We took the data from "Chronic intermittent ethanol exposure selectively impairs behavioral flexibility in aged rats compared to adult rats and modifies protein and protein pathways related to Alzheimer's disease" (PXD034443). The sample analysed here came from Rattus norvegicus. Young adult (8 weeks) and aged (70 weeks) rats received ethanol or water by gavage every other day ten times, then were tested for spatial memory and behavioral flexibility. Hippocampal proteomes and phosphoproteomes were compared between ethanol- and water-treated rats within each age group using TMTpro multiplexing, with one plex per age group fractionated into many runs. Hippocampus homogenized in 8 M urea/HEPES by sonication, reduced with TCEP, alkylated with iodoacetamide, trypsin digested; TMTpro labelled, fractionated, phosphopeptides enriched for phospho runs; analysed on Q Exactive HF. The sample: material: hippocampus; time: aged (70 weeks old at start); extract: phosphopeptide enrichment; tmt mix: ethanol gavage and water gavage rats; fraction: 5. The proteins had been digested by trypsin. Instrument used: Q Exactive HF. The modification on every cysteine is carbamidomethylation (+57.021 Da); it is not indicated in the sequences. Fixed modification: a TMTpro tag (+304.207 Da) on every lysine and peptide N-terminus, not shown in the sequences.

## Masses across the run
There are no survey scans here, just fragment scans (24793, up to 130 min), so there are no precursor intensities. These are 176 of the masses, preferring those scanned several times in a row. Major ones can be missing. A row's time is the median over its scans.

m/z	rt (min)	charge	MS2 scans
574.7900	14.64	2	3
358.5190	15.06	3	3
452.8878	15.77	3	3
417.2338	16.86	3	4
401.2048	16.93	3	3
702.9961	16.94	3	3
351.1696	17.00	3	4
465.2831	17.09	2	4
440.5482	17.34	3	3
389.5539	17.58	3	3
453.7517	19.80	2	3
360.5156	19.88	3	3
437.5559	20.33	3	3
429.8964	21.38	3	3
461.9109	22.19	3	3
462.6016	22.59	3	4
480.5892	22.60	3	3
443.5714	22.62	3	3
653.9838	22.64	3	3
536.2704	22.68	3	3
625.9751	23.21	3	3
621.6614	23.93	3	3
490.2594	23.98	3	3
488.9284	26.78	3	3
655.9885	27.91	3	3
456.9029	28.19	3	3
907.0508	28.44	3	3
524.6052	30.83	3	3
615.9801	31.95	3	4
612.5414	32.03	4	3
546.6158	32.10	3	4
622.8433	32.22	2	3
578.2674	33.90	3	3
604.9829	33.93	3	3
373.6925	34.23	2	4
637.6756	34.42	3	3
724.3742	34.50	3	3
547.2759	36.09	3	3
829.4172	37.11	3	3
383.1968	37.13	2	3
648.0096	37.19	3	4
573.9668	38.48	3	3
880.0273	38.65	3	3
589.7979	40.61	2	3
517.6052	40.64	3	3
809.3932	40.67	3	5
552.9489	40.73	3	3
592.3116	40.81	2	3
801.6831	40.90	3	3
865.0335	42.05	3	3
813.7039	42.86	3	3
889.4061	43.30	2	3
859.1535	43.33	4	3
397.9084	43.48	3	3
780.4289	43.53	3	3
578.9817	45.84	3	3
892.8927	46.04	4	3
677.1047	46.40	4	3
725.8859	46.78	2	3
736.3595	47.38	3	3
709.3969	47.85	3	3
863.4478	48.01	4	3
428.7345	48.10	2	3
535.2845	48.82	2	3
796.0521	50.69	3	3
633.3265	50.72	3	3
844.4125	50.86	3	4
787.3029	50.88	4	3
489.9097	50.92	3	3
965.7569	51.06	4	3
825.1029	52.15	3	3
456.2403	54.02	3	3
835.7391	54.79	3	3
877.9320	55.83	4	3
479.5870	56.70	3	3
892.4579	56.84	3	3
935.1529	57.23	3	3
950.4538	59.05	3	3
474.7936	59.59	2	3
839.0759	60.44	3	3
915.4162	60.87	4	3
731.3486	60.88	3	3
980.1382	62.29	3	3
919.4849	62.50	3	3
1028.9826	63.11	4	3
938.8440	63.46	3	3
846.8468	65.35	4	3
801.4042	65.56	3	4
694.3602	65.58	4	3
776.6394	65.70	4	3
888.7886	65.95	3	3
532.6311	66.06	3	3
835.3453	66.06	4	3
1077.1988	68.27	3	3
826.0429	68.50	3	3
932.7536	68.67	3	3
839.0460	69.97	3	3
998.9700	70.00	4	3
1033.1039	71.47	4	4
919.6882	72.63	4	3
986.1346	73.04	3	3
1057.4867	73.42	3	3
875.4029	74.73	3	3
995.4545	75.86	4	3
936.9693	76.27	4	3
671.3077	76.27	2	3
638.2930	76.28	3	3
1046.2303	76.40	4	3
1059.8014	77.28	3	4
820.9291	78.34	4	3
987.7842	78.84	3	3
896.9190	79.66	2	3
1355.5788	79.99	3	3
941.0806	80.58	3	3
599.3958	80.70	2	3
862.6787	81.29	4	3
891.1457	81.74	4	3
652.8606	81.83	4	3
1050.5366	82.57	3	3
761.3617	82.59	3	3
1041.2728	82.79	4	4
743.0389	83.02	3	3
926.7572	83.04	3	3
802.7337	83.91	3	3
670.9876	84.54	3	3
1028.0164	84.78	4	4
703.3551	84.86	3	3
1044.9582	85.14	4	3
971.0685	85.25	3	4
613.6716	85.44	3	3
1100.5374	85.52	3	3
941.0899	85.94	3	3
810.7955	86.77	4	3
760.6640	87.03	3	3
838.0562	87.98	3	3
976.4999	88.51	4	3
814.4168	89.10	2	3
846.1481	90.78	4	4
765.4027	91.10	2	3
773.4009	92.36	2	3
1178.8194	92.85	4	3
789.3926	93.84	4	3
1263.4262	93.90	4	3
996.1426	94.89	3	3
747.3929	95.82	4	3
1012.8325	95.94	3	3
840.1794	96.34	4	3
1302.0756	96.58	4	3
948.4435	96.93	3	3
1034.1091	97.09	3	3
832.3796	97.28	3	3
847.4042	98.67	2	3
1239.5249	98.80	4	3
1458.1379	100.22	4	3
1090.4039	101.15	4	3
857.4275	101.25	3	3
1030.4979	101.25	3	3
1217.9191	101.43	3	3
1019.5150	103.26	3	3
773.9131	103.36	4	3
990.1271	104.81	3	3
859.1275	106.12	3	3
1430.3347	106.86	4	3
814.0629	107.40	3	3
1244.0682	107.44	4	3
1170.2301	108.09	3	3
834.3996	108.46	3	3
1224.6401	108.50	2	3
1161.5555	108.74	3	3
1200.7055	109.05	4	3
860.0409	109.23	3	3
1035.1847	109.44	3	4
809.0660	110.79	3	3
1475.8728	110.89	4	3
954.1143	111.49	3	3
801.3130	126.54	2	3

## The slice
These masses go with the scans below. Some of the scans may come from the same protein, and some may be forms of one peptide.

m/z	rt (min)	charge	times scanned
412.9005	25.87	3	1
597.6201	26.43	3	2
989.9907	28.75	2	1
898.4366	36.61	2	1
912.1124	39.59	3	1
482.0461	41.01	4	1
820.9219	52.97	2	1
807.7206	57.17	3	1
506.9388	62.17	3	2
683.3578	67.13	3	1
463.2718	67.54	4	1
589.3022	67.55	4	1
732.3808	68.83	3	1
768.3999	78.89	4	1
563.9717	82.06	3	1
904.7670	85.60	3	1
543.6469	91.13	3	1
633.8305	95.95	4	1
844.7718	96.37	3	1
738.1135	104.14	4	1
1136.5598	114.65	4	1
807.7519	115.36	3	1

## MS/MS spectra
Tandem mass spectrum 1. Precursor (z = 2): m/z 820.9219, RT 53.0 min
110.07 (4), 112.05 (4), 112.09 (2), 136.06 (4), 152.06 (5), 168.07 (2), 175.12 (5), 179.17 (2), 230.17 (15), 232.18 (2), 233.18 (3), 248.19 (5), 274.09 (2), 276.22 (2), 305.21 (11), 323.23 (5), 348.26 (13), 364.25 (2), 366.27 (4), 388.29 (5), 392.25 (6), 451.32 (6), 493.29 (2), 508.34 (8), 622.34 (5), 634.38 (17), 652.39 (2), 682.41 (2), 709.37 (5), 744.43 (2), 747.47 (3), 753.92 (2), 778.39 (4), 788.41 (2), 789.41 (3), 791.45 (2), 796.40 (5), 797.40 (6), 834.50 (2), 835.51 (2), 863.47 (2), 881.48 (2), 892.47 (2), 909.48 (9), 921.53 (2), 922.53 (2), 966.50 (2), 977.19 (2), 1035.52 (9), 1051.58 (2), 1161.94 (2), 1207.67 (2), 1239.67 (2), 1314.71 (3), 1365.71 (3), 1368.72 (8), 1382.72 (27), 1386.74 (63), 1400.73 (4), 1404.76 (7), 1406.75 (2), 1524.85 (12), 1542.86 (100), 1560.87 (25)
Possible peptides:
  STESSIGS[Phospho]GK 99%
Fragment matches: cleaved tag (305.21) | a1 (364.25) | b1 (392.25) | y1 (451.32) | b2 (493.29) | y2 (508.34) | b3 (622.34) | y4-H3PO4 (634.38) | b4 (709.37) | y5-H3PO4 (747.47) | b5-H2O (778.39) | b5 (796.40) | y6-H3PO4 (834.50) | y6-H3PO4 isotope (835.51) | a6 (881.48) | b6 (909.48) | y7-H3PO4 (921.53) | b7 (966.50) | b8-H3PO4 (1035.52)

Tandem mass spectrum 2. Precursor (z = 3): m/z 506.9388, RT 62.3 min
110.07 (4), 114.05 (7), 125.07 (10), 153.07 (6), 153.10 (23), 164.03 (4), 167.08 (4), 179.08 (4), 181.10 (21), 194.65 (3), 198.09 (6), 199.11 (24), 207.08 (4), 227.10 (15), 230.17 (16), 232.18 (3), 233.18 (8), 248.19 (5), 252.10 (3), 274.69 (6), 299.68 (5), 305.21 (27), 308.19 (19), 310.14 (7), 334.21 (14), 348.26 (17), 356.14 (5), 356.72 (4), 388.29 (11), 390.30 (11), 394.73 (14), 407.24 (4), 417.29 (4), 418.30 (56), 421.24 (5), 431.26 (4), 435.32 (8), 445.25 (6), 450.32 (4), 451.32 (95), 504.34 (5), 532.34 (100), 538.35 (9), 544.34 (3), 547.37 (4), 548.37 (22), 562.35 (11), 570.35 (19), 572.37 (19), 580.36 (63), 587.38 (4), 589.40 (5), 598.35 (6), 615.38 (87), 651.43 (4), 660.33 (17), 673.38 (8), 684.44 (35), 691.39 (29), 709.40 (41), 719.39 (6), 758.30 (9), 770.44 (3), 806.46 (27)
Possible peptides:
  LNT[Phospho]PEEK 95%
Fragment matches: int PE-CO (199.11) | int PE (227.10) | cleaved tag (305.21) | int PEE (356.14) | a1 (390.30) | y4-H2O^2+ (394.73) | b1 (418.30) | y5-H3PO4^2+ (445.25) | y1 (451.32) | a2 (504.34) | b2 (532.34) | y2-H2O (562.35) | y2 (580.36) | b3-H3PO4 (615.38) | y3-H2O (691.39) | y3 (709.40) | y4 (806.46)

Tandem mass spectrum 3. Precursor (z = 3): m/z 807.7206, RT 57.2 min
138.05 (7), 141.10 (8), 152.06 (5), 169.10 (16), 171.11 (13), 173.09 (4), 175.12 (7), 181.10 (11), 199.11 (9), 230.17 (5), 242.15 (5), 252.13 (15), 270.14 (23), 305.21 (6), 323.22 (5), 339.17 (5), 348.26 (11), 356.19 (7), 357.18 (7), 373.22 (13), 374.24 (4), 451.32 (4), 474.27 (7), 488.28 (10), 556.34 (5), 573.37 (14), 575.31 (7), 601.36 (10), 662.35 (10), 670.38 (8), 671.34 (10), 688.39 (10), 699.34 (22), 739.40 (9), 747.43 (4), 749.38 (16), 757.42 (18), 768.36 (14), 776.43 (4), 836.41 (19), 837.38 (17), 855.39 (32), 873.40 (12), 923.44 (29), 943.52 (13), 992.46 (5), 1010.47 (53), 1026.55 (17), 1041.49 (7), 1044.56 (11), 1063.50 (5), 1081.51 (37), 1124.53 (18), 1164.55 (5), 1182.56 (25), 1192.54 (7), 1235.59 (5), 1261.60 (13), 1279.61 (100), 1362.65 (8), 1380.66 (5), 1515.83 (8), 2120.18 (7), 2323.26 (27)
Possible peptides:
  S[Phospho]NISSPATPTASSSSSTTPTR 99%
Fragment matches: int PA-CO (141.10) | int PA (169.10) | int TP-CO (171.11) | int AT (173.09) | y1 (175.12) | int TP-H2O (181.10) | int TP (199.11) | int PAT-H2O (252.13) | int PAT (270.14) | cleaved tag (305.21) | y3-NH3 (356.19) | int SPAT (357.18) | y3 (373.22) | y4 (474.27) | b2-H3PO4 (488.28) | y5 (575.31) | b3-H3PO4 (601.36) | y6 (662.35) | a3 (671.34) | b4-H3PO4 (688.39) | b3 (699.34) | y7 (749.38) | b4-H2O (768.36) | y8 (836.41) | b5-H2O (855.39) | b5 (873.40) | y9 (923.44) | b7-H3PO4 (943.52) | y10-H2O (992.46) | y10 (1010.47) | b7 (1041.49) | b8-H3PO4 (1044.56) | y11-H2O (1063.50) | y11 (1081.51) | b8-H2O (1124.53) | y12-H2O (1164.55) | y12 (1182.56) | y13-H2O (1261.60) | y13 (1279.61) | y14-H2O (1362.65) | y14 (1380.66)

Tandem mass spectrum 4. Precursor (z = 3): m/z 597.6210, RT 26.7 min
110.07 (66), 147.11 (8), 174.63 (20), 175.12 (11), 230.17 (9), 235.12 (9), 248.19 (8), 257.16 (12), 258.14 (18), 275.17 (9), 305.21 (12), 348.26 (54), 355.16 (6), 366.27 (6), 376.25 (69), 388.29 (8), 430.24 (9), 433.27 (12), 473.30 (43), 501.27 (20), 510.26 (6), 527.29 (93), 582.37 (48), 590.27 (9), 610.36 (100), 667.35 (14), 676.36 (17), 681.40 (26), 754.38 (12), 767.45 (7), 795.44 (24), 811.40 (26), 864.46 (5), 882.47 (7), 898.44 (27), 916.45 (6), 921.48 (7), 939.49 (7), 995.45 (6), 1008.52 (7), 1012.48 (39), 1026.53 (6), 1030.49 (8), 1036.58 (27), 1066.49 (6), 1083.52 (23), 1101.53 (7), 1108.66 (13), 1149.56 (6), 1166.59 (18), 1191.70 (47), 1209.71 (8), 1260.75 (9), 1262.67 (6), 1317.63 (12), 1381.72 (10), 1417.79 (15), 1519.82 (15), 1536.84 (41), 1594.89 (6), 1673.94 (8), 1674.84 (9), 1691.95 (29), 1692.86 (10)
Possible peptides:
  APHANSGSAS[Phospho]PPASR 99%
Fragment matches: imm. H (110.07) | y1 (175.12) | int PH (235.12) | cleaved tag (305.21) | a1 (348.26) | b1 (376.25) | y4 (430.24) | b2 (473.30) | y5-NH3 (510.26) | y5 (527.29) | a3 (582.37) | b3 (610.36) | y7-H3PO4 (667.35) | b4 (681.40) | y8-H3PO4 (754.38) | a5 (767.45) | b5 (795.44) | y9-H3PO4 (811.40) | b6-H2O (864.46) | b6 (882.47) | y10-H3PO4 (898.44) | b7-H2O (921.48) | b7 (939.49) | b8-H2O (1008.52) | y11-H3PO4 (1012.48) | b8 (1026.53) | y12-H3PO4 (1083.52) | b10-H3PO4 (1166.59) | y14-H3PO4 (1317.63)

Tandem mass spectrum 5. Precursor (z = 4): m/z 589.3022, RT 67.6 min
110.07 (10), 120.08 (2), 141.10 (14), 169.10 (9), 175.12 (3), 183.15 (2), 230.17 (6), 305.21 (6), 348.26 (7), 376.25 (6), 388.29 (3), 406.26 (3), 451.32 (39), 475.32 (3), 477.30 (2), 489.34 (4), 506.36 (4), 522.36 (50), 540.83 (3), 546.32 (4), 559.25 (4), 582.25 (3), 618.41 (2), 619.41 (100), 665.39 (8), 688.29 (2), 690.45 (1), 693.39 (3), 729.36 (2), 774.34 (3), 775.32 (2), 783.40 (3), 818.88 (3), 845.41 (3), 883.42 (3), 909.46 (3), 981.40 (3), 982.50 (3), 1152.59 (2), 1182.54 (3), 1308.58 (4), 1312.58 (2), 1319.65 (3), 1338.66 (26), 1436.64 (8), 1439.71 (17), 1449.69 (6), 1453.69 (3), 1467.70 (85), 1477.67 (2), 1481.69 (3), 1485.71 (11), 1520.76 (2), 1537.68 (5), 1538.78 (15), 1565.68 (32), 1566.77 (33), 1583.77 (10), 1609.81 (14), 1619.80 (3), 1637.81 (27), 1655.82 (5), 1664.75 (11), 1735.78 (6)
Possible peptides:
  TAS[Phospho]FSESRADEVAPAK 85%
  TASFS[Phospho]ESRADEVAPAK 10%
Too few site-determining ions to place the modification firmly.
Fragment matches, assuming the first: imm. F (120.08) | int AP-CO (141.10) | int AP (169.10) | cleaved tag (305.21) | b1 (406.26) | y1 (451.32) | b2 (477.30) | y2 (522.36) | b3-H3PO4 (546.32) | y3 (619.41) | y4 (690.45) | b4-H3PO4 (693.39) | b11-H2O^2+ (774.34) | b6-H3PO4 (909.46) | b8-H3PO4 (1152.59) | b10-H3PO4 (1338.66) | b10 (1436.64) | b11-H3PO4 (1467.70) | a11 (1537.68) | b11 (1565.68) | b12-H3PO4 (1566.77) | b13-H3PO4 (1637.81) | b12 (1664.75) | b13 (1735.78)

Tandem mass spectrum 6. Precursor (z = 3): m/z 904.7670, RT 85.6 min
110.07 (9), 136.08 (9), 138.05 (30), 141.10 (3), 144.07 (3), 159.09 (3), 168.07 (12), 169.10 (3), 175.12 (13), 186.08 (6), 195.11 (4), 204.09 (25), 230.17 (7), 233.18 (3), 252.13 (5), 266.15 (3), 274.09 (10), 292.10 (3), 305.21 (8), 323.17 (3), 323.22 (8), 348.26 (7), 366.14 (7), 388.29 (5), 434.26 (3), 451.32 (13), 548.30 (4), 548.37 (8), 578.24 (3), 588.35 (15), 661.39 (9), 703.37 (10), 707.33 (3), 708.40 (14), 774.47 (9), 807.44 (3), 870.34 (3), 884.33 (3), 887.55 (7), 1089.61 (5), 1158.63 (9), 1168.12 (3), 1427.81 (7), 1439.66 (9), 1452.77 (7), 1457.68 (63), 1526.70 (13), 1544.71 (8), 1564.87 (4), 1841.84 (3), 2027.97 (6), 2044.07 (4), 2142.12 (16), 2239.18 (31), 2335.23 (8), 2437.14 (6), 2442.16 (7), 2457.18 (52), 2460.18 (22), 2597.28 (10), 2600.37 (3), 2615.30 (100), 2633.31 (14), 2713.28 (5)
Possible peptides:
  ENLLLSDS[Phospho]PPCRENDAIQTR 70%
  ENLLLS[Phospho]DSPPCRENDAIQTR 20%
Too few site-determining ions to place the modification firmly.
Fragment matches, assuming the first: y1 (175.12) | cleaved tag (305.21) | b1 (434.26) | b2 (548.30) | y5 (588.35) | b3 (661.39) | y6 (703.37) | b4 (774.47) | b5 (887.55) | b7 (1089.61) | b8-H3PO4 (1158.63) | b18 (2437.14)

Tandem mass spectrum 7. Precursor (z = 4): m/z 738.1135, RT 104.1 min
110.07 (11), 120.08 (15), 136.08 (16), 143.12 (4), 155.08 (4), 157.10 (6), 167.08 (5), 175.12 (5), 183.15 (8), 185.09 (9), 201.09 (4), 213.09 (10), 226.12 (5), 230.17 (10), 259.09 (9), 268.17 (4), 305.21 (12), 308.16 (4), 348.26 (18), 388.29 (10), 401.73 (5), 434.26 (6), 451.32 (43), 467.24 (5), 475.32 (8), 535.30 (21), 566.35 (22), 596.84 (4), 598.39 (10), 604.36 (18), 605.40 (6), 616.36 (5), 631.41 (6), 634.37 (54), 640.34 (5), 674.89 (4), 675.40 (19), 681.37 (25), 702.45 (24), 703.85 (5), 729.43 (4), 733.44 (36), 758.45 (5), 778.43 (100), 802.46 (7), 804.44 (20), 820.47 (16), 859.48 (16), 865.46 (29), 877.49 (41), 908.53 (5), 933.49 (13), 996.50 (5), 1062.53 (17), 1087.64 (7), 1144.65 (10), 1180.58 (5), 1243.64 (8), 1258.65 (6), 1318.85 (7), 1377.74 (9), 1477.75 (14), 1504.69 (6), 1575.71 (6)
Possible peptides:
  ETVVSGPLGIEDTS[Phospho]PSMSPDDK 85%
  ETVVSGPLGIEDT[Phospho]SPSMSPDDK 10%
Too few site-determining ions to place the modification firmly.
Fragment matches, assuming the first: int GP (155.08) | int PS-CO (157.10) | int PS-H2O (167.08) | int PS (185.09) | int PD (213.09) | int GPL (268.17) | cleaved tag (305.21) | b1 (434.26) | y1 (451.32) | b2 (535.30) | y2 (566.35) | b3-H2O (616.36) | b3 (634.37) | y3 (681.37) | b4 (733.44) | y4 (778.43) | b5-H2O (802.46) | b5 (820.47) | b6-H2O (859.48) | y5 (865.46) | b6 (877.49) | y6 (996.50) | b8 (1087.64) | b9 (1144.65) | y8 (1180.58)

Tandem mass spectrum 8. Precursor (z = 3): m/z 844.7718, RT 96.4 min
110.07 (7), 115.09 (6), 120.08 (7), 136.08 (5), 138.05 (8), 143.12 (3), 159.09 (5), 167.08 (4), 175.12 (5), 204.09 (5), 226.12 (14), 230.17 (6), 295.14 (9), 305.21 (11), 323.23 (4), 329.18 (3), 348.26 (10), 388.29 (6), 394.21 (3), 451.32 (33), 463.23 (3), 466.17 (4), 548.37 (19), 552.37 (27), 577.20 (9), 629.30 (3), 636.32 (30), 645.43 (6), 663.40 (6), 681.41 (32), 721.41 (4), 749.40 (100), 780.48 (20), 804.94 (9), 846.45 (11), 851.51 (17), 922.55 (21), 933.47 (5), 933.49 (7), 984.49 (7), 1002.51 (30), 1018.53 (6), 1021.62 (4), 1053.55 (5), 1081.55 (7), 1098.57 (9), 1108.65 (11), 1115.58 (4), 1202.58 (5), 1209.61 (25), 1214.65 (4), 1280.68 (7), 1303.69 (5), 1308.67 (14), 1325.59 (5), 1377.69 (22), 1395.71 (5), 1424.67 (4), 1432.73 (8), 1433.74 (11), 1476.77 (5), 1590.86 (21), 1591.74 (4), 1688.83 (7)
Possible peptides:
  SEDLPSS[Phospho]PQVSVAAVETK 98%
Fragment matches: int PQ (226.12) | cleaved tag (305.21) | int SVAA (329.18) | y1 (451.32) | y2 (552.37) | int PSS[Phospho]PQ (577.20) | b3 (636.32) | y3-H2O (663.40) | y3 (681.41) | a4 (721.41) | b4 (749.40) | y4 (780.48) | b5 (846.45) | y5 (851.51) | y6 (922.55) | b6 (933.49) | b7-H3PO4 (1002.51) | y7 (1021.62) | y8 (1108.65) | b9 (1325.59) | b10 (1424.67)

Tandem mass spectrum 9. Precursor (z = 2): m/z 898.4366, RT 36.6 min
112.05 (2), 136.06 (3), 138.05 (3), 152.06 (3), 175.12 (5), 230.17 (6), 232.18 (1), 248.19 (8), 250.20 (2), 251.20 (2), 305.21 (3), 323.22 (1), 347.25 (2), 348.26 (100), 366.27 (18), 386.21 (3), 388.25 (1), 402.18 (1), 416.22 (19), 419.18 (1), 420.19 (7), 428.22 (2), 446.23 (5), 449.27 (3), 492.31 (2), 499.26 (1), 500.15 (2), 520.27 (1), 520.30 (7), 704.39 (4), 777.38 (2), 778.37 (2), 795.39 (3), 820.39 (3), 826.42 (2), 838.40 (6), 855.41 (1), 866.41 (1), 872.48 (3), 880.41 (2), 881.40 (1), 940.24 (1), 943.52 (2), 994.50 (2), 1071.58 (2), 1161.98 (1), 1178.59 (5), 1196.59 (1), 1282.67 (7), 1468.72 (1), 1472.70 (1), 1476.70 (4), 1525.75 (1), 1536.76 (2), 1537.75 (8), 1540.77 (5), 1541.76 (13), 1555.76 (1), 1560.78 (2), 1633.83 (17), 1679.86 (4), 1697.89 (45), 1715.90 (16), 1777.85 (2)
Possible peptides:
  GSAPSPAAQQT[Phospho]PGSR 99%
Fragment matches: y1 (175.12) | cleaved tag (305.21) | y4 (416.22) | b2 (449.27) | a3 (492.31) | y5-H3PO4 (499.26) | b3 (520.30) | b5 (704.39) | y8-H3PO4 (826.42) | b7 (872.48) | b8 (943.52) | y10-H3PO4 (994.50) | b9 (1071.58) | y12-H3PO4 (1178.59) | b11-H3PO4 (1282.67)

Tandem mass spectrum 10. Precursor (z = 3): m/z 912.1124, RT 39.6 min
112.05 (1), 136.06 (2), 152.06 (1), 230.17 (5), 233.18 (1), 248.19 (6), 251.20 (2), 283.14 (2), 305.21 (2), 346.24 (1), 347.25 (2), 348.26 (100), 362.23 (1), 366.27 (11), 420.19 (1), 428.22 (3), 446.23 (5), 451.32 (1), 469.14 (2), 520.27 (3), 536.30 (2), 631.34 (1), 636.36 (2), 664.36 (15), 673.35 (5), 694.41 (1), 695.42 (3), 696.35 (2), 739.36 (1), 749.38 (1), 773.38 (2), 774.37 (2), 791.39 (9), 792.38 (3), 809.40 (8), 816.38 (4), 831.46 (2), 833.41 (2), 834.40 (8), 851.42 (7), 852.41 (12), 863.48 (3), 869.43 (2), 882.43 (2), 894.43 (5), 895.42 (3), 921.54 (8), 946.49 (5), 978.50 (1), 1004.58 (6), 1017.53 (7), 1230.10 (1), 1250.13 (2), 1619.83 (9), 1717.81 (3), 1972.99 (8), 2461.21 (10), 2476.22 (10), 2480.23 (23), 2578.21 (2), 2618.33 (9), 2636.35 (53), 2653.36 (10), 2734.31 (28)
Possible peptides:
  GSSQPGQAPSAGTSDT[Phospho]AREGGK 65%
  GSSQPGQAPSAGTS[Phospho]DTAREGGK 10%
  GSSQPGQAPS[Phospho]AGTSDTAREGGK 10%
Too few site-determining ions to place the modification firmly.
Fragment matches, assuming the first: cleaved tag (305.21) | b1 (362.23) | y1 (451.32) | b3 (536.30) | a4 (636.36) | b4 (664.36) | y4 (694.41) | y6 (921.54) | b7 (946.49) | y7-H3PO4 (1004.58) | b8 (1017.53) | y14-H3PO4 (1619.83) | y14 (1717.81) | y18-H3PO4 (1972.99) | precursor (2734.31)

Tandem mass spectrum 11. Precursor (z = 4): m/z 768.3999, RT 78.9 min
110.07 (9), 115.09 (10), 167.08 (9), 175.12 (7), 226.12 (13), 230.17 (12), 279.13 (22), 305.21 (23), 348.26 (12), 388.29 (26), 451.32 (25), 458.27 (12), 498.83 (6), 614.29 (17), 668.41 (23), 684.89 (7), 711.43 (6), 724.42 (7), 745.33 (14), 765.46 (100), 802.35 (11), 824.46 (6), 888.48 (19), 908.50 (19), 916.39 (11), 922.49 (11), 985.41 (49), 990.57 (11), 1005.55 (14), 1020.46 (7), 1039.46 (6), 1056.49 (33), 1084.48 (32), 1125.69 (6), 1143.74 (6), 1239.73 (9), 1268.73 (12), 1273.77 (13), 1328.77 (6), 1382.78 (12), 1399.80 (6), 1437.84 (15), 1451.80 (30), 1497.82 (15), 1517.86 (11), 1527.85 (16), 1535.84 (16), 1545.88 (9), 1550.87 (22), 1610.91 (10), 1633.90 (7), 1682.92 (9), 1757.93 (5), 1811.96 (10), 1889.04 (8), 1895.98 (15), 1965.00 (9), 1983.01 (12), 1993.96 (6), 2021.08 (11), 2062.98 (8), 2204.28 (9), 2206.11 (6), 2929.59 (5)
Possible peptides:
  AETTEKNS[Phospho]VTEDSPQPPLPSVR 55%
  AETTEKNSVTEDS[Phospho]PQPPLPSVR 15%
  AETTEKNSVT[Phospho]EDSPQPPLPSVR 10%
Too few site-determining ions to place the modification firmly.
Fragment matches, assuming the first: y1 (175.12) | cleaved tag (305.21) | a1 (348.26) | y4 (458.27) | y6 (668.41) | y7 (765.46) | y9 (990.57) | b6 (1268.73) | b7 (1382.78) | b8-H3PO4 (1451.80) | b9-H3PO4 (1550.87) | b12-H3PO4 (1895.98) | b13-H3PO4 (1983.01) | b12 (1993.96) | b13-H2O (2062.98)

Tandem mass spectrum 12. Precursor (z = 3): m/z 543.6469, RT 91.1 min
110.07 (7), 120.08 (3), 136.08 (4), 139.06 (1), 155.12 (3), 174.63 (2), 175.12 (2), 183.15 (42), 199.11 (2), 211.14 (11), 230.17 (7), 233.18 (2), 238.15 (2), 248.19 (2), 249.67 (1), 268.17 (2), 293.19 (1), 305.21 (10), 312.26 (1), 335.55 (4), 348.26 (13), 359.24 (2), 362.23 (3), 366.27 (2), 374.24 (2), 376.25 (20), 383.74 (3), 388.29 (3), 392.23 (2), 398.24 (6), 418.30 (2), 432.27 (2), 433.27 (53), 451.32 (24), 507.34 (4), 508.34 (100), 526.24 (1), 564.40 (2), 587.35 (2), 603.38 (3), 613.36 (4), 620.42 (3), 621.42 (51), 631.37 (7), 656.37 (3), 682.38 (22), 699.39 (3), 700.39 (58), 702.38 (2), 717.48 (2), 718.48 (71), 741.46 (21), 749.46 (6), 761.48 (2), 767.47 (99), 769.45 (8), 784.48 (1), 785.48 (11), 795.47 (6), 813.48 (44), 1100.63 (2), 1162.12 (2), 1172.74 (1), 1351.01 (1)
Possible peptides:
  AGPTS[Phospho]LPLGK 98%
Fragment matches: int LP-CO (183.15) | int PT (199.11) | int LP (211.14) | int PLG (268.17) | cleaved tag (305.21) | a1 (348.26) | b1 (376.25) | b2 (433.27) | y1 (451.32) | y2 (508.34) | a4 (603.38) | b4-H2O (613.36) | y3 (621.42) | b4 (631.37) | b5-H3PO4 (700.39) | y4 (718.48) | b6-H3PO4 (813.48)

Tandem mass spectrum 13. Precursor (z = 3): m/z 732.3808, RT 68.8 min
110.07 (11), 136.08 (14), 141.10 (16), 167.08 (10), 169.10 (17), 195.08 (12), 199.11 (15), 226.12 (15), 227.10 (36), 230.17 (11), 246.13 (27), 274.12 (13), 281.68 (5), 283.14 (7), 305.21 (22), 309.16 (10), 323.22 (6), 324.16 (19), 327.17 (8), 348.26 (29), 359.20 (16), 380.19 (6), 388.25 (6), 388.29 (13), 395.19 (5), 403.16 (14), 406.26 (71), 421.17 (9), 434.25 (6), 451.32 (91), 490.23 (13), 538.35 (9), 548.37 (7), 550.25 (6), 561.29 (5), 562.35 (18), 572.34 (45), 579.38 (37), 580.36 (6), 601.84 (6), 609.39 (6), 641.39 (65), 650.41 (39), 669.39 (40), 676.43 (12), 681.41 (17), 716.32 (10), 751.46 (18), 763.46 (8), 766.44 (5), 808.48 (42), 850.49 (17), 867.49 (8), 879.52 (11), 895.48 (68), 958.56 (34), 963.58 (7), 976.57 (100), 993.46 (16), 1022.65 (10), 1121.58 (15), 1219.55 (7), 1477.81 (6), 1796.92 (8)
Possible peptides:
  TPS[Phospho]PPEPEPAGTAQK 99%
Fragment matches: int PA-CO (141.10) | int PA (169.10) | int PE-CO (199.11) | int PAG (226.12) | int PE (227.10) | y2-NH3^2+ (281.68) | cleaved tag (305.21) | int PPE (324.16) | int PAGT (327.17) | int PEPA (395.19) | b1 (406.26) | y1 (451.32) | int PPEPE (550.25) | y2-NH3 (562.35) | b3-H3PO4 (572.34) | y2 (579.38) | y9^2+ (601.84) | y3 (650.41) | b4-H3PO4 (669.39) | y4 (751.46) | b5-H3PO4 (766.44) | y5 (808.48) | y6 (879.52) | b6-H3PO4 (895.48) | y7-H2O (958.56) | y7 (976.57) | b6 (993.46) | b8-H3PO4 (1121.58) | b8 (1219.55)

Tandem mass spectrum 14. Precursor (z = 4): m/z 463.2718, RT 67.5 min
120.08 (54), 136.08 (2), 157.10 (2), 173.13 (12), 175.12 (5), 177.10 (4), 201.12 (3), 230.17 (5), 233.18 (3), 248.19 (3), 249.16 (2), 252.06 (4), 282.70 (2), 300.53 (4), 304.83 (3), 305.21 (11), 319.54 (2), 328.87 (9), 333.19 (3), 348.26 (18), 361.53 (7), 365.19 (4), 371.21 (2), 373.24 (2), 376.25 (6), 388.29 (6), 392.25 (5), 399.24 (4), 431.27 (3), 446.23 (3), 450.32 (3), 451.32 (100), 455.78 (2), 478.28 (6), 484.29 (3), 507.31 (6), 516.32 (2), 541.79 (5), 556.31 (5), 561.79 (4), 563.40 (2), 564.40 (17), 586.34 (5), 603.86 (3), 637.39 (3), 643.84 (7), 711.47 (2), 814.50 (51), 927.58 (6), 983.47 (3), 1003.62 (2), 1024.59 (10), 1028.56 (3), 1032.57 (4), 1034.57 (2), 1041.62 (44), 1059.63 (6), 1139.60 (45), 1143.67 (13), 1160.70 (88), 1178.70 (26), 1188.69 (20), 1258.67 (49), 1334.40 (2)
Possible peptides:
  RRQS[Phospho]LGGFLK 99%
Fragment matches: imm. F (120.08) | b3^3+ (249.16) | y2^2+ (282.70) | b4^3+ (304.83) | cleaved tag (305.21) | b6^3+ (361.53) | b3^2+ (373.24) | y1 (451.32) | b6^2+ (541.79) | b7-NH3^2+ (561.79) | y2 (564.40) | b8^2+ (643.84) | y3 (711.47) | b4-H3PO4 (814.50) | b5-H3PO4 (927.58) | b7-H3PO4 (1041.62) | b7 (1139.60) | b8-H3PO4 (1188.69)

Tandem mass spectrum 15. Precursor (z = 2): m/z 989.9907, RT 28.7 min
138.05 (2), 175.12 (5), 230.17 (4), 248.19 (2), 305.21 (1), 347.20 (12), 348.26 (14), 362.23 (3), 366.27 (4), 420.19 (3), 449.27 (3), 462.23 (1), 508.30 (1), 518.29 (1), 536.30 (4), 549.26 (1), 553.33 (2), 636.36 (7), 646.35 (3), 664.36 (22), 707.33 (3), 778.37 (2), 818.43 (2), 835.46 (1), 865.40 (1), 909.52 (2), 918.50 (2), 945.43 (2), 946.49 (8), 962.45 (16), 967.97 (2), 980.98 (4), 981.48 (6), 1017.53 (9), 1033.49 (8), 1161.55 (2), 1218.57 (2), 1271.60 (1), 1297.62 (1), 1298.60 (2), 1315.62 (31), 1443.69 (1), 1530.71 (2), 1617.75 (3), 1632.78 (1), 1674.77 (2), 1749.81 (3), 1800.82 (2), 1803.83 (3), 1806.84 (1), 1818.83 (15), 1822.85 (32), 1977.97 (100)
Possible peptides:
  GSSQPGQAPSAGTSDTAR 99%
Fragment matches: y1 (175.12) | cleaved tag (305.21) | y3 (347.20) | b1 (362.23) | b2 (449.27) | y4 (462.23) | a3 (508.30) | b3-H2O (518.29) | b3 (536.30) | y5 (549.26) | a4 (636.36) | b4-H2O (646.35) | b4 (664.36) | y7 (707.33) | y8 (778.37) | b6 (818.43) | y9 (865.40) | a7 (918.50) | y10-NH3 (945.43) | b7 (946.49) | y10 (962.45) | precursor-H2O^2+ (980.98) | precursor-NH3^2+ (981.48) | b8 (1017.53) | y11 (1033.49) | y12 (1161.55) | y13 (1218.57) | y14-H2O (1297.62) | y14-NH3 (1298.60) | y14 (1315.62) | y15 (1443.69) | y16 (1530.71) | y17 (1617.75) | b15 (1632.78)

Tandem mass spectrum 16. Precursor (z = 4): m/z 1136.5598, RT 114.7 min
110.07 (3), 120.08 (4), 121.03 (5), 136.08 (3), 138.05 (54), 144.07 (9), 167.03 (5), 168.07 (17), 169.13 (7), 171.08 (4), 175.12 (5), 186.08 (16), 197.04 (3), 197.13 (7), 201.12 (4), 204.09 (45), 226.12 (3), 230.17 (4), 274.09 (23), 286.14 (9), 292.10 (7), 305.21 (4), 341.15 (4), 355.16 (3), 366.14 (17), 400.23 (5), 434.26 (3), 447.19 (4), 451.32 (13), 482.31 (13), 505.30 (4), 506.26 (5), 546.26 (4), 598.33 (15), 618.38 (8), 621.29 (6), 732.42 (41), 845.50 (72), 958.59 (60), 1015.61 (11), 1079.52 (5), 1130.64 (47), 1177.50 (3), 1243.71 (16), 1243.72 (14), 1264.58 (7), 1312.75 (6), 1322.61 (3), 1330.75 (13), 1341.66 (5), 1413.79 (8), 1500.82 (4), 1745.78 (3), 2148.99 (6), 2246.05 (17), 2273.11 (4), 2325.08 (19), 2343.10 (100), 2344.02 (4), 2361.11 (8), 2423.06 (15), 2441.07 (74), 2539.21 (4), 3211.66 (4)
Possible peptides:
  EALNIIGDISTSTVSTPVPPPVDDTWLQN[Deamidated]T[Phospho]SSHSPTPQR 80%
  EALNIIGDISTSTVSTPVPPPVDDTWLQ[Deamidated]NT[Phospho]SSHSPTPQR 10%
Fragment matches, assuming the first: imm. H (110.07) | int PV-CO (169.13) | y1 (175.12) | int PV (197.13) | int IS (201.12) | int PQ (226.12) | int IGD (286.14) | cleaved tag (305.21) | y3 (400.23) | b1 (434.26) | b2 (505.30) | int PPPVD (506.26) | y5 (598.33) | b3 (618.38) | int PPPVDD (621.29) | b4 (732.42) | b5 (845.50) | b6 (958.59) | b7 (1015.61) | y10-H3PO4 (1079.52) | b8 (1130.64) | y10 (1177.50) | b9 (1243.72) | b10-H2O (1312.75) | y12-H3PO4 (1322.61) | b10 (1330.75) | b11-H2O (1413.79) | b12-H2O (1500.82) | y19-H3PO4 (2148.99) | y20-H3PO4 (2246.05) | y21-H3PO4 (2343.10) | y20 (2344.02) | y21-H2O (2423.06) | y21 (2441.07) | y23-H3PO4 (2539.21)

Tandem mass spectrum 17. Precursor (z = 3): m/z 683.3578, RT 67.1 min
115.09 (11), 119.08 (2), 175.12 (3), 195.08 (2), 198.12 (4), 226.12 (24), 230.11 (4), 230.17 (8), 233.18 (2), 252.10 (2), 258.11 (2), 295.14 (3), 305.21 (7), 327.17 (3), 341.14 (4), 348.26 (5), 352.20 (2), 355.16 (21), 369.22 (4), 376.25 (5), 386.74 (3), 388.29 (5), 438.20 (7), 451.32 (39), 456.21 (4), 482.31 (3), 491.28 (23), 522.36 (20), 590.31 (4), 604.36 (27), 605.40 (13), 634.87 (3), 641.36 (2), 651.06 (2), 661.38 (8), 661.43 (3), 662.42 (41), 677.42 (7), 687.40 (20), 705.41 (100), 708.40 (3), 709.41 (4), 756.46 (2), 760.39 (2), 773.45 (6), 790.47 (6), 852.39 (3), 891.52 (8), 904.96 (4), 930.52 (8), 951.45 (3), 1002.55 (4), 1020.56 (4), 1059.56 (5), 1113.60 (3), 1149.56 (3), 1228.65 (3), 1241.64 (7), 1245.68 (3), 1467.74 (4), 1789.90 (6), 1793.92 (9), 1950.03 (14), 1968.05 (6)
Possible peptides:
  ADLTPQETQGT[Phospho]AK 99%
Fragment matches: int PQ-CO (198.12) | int PQ (226.12) | int TQ (230.11) | int QE (258.11) | cleaved tag (305.21) | int TPQ (327.17) | a1 (348.26) | int PQE (355.16) | b1 (376.25) | y1 (451.32) | int TPQE (456.21) | b2 (491.28) | y2 (522.36) | b3 (604.36) | y3-H3PO4 (605.40) | y4-H3PO4 (662.42) | a4 (677.42) | b4-H2O (687.40) | b4 (705.41) | y4 (760.39) | y5-H3PO4 (790.47) | y6-H3PO4 (891.52) | b6 (930.52) | y7-H3PO4 (1020.56) | b7 (1059.56) | y9-H3PO4 (1245.68)

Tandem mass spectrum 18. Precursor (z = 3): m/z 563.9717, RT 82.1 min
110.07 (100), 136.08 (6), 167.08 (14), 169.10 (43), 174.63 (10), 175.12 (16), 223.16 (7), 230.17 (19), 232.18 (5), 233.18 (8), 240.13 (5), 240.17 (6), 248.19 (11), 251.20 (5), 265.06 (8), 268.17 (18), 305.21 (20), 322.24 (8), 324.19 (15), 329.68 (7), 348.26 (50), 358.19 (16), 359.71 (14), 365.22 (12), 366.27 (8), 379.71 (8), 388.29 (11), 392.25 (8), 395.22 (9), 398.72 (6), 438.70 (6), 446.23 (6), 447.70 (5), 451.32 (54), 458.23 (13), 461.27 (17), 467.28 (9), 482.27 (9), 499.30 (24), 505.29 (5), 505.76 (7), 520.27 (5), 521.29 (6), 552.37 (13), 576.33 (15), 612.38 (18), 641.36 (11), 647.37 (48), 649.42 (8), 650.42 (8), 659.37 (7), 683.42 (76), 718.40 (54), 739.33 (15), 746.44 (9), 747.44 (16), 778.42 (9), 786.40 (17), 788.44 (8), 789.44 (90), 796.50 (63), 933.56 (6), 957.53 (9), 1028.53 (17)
Possible peptides:
  SS[Phospho]PTHLALPNIR 95%
Fragment matches: imm. H (110.07) | y1 (175.12) | cleaved tag (305.21) | b1 (392.25) | b5-H3PO4^2+ (398.72) | b5-H2O^2+ (438.70) | b5^2+ (447.70) | b2-H3PO4 (461.27) | y8^2+ (467.28) | y4-NH3 (482.27) | y4 (499.30) | y5 (612.38) | b4-H3PO4 (659.37) | y6 (683.42) | b4-H2O (739.33) | y7 (796.50) | y8 (933.56)

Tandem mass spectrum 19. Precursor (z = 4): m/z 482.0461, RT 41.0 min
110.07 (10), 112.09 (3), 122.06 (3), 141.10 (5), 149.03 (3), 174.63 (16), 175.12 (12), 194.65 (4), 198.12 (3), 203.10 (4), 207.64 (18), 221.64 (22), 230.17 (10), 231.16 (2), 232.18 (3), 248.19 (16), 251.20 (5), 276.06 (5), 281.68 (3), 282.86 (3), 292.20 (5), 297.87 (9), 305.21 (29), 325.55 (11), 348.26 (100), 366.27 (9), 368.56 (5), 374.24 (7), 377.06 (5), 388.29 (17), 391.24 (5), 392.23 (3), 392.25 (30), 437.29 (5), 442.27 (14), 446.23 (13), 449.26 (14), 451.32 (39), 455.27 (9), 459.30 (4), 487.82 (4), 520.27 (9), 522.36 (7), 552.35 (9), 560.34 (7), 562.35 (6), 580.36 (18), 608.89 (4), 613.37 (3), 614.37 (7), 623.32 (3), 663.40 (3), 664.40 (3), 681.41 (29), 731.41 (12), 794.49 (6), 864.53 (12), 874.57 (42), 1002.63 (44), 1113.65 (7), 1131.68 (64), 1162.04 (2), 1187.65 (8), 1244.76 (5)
Possible peptides:
  HKQELTEK 99%
Fragment matches: imm. H (110.07) | b1^2+ (221.64) | y2-H2O^2+ (281.68) | b2^3+ (292.20) | cleaved tag (305.21) | b1 (442.27) | y1 (451.32) | y2-H2O (562.35) | y2 (580.36) | b5-NH3^2+ (614.37) | y3-H2O (663.40) | b6-H2O^2+ (664.40) | y3 (681.41) | y4 (794.49) | b2 (874.57) | b3 (1002.63) | b4 (1131.68) | b5 (1244.76)

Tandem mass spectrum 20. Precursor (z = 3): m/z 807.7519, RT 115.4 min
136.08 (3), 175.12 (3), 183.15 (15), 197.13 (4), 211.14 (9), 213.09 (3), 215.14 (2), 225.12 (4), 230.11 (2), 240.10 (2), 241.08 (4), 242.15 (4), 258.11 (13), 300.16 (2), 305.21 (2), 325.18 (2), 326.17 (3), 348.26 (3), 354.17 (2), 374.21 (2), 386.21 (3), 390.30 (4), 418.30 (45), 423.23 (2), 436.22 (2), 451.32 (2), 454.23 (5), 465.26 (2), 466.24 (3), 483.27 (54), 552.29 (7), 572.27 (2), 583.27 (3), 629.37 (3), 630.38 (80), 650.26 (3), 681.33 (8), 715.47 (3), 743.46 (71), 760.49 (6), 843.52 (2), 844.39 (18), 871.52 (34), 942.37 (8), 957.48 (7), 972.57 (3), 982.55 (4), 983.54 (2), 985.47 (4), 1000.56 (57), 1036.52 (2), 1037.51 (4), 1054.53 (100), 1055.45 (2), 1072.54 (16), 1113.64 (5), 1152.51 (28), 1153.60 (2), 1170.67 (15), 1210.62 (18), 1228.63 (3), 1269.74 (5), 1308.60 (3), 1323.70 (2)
Possible peptides:
  LPDLQEIGVPLYES[Phospho]PPGGR 99%
Fragment matches: imm. Y (136.08) | y1 (175.12) | int PL-CO (183.15) | int VP (197.13) | int PL (211.14) | int PD (213.09) | int QE-CO (230.11) | int QE-H2O (240.10) | int LQ (242.15) | int QE (258.11) | int EIG (300.16) | cleaved tag (305.21) | int PLY (374.21) | y4 (386.21) | a1 (390.30) | b1 (418.30) | int PDLQ (454.23) | y5-NH3 (466.24) | y5 (483.27) | y6-H3PO4 (552.29) | int PDLQE (583.27) | b3 (630.38) | y6 (650.26) | y7-H3PO4 (681.33) | a4 (715.47) | b4 (743.46) | a5 (843.52) | y8-H3PO4 (844.39) | b5 (871.52) | y8 (942.37) | y9-H3PO4 (957.48) | a6 (972.57) | b6-H2O (982.55) | b6-NH3 (983.54) | b6 (1000.56) | y10-H3PO4 (1054.53) | y9 (1055.45) | b7 (1113.64) | y10 (1152.51) | y11-H3PO4 (1153.60) | b8 (1170.67) | y12-H3PO4 (1210.62) | b9 (1269.74) | y12 (1308.60) | y13-H3PO4 (1323.70)

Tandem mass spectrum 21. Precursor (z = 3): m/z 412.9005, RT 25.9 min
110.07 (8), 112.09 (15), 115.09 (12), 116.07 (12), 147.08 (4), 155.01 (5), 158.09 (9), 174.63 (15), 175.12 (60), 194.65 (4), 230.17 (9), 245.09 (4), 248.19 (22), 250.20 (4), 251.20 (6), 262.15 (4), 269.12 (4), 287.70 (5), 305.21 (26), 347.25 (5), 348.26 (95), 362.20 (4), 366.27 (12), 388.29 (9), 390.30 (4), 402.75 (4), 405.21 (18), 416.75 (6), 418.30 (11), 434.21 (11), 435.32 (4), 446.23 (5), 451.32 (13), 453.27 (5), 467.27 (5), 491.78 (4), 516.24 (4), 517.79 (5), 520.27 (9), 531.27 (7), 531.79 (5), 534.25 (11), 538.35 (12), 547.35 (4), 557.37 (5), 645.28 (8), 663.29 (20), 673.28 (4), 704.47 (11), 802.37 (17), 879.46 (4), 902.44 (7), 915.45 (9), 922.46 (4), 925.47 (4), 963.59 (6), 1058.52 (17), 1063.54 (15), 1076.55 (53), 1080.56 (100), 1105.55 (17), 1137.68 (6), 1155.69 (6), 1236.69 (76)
Possible peptides:
  LREETER 99%
Fragment matches: imm. R-NH3 (112.09) | y1-NH3 (158.09) | y1 (175.12) | b2^2+ (287.70) | cleaved tag (305.21) | a1 (390.30) | y3 (405.21) | b4^2+ (416.75) | b1 (418.30) | b5^2+ (467.27) | y4-H2O (516.24) | b6^2+ (531.79) | y4 (534.25) | b2-NH3 (557.37) | y5-H2O (645.28) | y5 (663.29) | y6-NH3 (802.37) | precursor (1236.69)

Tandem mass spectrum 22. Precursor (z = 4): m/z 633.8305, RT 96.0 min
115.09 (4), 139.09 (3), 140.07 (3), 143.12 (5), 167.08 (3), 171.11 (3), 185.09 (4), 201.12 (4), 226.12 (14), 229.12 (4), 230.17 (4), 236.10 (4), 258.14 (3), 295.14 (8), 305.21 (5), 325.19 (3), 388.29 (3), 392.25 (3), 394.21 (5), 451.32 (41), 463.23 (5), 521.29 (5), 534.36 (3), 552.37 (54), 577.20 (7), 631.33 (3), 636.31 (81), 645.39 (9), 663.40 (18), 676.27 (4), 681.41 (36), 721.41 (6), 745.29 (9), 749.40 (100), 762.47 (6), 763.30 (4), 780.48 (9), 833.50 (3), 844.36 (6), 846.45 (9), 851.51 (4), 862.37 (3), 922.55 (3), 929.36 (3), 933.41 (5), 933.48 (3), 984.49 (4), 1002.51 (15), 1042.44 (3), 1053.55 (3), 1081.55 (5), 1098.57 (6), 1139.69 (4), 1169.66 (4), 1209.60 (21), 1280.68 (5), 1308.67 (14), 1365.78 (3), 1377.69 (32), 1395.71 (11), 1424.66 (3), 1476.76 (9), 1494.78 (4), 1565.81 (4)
Same neutral mass as scan 8, at another charge and at about the same time. Shared peaks include that scan's b6, b10, y1, y2, y3, y4, y5 and y6.
Possible peptides:
  SEDLPSS[Phospho]PQVSVAAVETK 95%
Fragment matches: int VA-CO (143.12) | int PS-H2O (167.08) | int VA (171.11) | int PS (185.09) | int DL-CO (201.12) | int PQ (226.12) | int DL (229.12) | int SVA (258.14) | cleaved tag (305.21) | int PQV (325.19) | b1 (392.25) | y1 (451.32) | b2 (521.29) | y2-H2O (534.36) | y2 (552.37) | int PSS[Phospho]PQ (577.20) | b3 (636.31) | y3-H2O (663.40) | int PSS[Phospho]PQV (676.27) | y3 (681.41) | a4 (721.41) | b4 (749.40) | y4-H2O (762.47) | y4 (780.48) | y5-H2O (833.50) | b5 (846.45) | y5 (851.51) | y6 (922.55) | b6 (933.48) | b7-H3PO4 (1002.51) | b10 (1424.66)

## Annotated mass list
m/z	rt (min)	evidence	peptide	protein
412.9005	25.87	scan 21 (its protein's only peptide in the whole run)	LREETER	Dnm2 (rests on one peptide)
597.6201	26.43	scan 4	APHANSGSAS[Phospho]PPASR	Pdzd2
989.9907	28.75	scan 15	GSSQPGQAPSAGTSDTAR	Bcas1
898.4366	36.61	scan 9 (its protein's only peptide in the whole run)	GSAPSPAAQQT[Phospho]PGSR	Tpcn1 (rests on one peptide)
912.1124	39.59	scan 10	GSSQPGQAPSAGTSDT[Phospho]AREGGK (site uncertain)	Bcas1
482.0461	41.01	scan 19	HKQELTEK	Rock2
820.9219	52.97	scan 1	STESSIGS[Phospho]GK	Adgrl3
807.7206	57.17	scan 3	S[Phospho]NISSPATPTASSSSSTTPTR	Tp53bp1
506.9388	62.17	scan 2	LNT[Phospho]PEEK	Tp53bp1
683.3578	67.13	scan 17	ADLTPQETQGT[Phospho]AK	Bcas1
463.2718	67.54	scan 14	RRQS[Phospho]LGGFLK	Bcas1
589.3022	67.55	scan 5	TAS[Phospho]FSESRADEVAPAK (site uncertain)	Acly
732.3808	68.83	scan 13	TPS[Phospho]PPEPEPAGTAQK	Bcas1
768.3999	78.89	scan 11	AETTEKNS[Phospho]VTEDSPQPPLPSVR (site uncertain)	Tp53bp1
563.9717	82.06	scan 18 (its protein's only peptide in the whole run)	SS[Phospho]PTHLALPNIR	Hectd2 (rests on one peptide)
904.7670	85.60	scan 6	ENLLLSDS[Phospho]PPCRENDAIQTR (site uncertain)	Rock2
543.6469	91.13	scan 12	AGPTS[Phospho]LPLGK	Bcas1
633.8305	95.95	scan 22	SEDLPSS[Phospho]PQVSVAAVETK	Tp53bp1
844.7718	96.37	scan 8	SEDLPSS[Phospho]PQVSVAAVETK	Tp53bp1
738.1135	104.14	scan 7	ETVVSGPLGIEDTS[Phospho]PSMSPDDK (site uncertain)	Tp53bp1
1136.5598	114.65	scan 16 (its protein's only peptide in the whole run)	EALNIIGDISTSTVSTPVPPPVDDTWLQN[Deamidated]T[Phospho]SSHSPTPQR (uncertain)	Dnm2 (rests on one peptide)
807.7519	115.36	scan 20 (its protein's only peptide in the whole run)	LPDLQEIGVPLYES[Phospho]PPGGR	Pcdh8 (rests on one peptide)

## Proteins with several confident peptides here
- Scans 2, 3, 7, 8, 11 and 22: 5 peptides of TP53-binding protein 1 (Tp53bp1, F1M842). These scans cover residues 264-281, 803-809, 819-840, 1413-1434 and 1631-1651 of its 1972 residues.
- Scans 6 and 19: 2 peptides of Rho-associated protein kinase 2 (Rock2, Q62868). These scans cover residues 418-437 and 957-964 of its 1388 residues.
- Scans 10, 12, 13, 14, 15 and 17: 6 peptides of Breast carcinoma-amplified sequence 1 homolog (Bcas1, Q3ZB98). These scans cover residues 326-338, 342-363, 366-375, 480-494 and 554-563 of its 589 residues.
- Scans 16 and 21: 2 peptides of Dynamin-2 (Dnm2, P39052). These scans cover residues 452-458 and 731-769 of its 870 residues.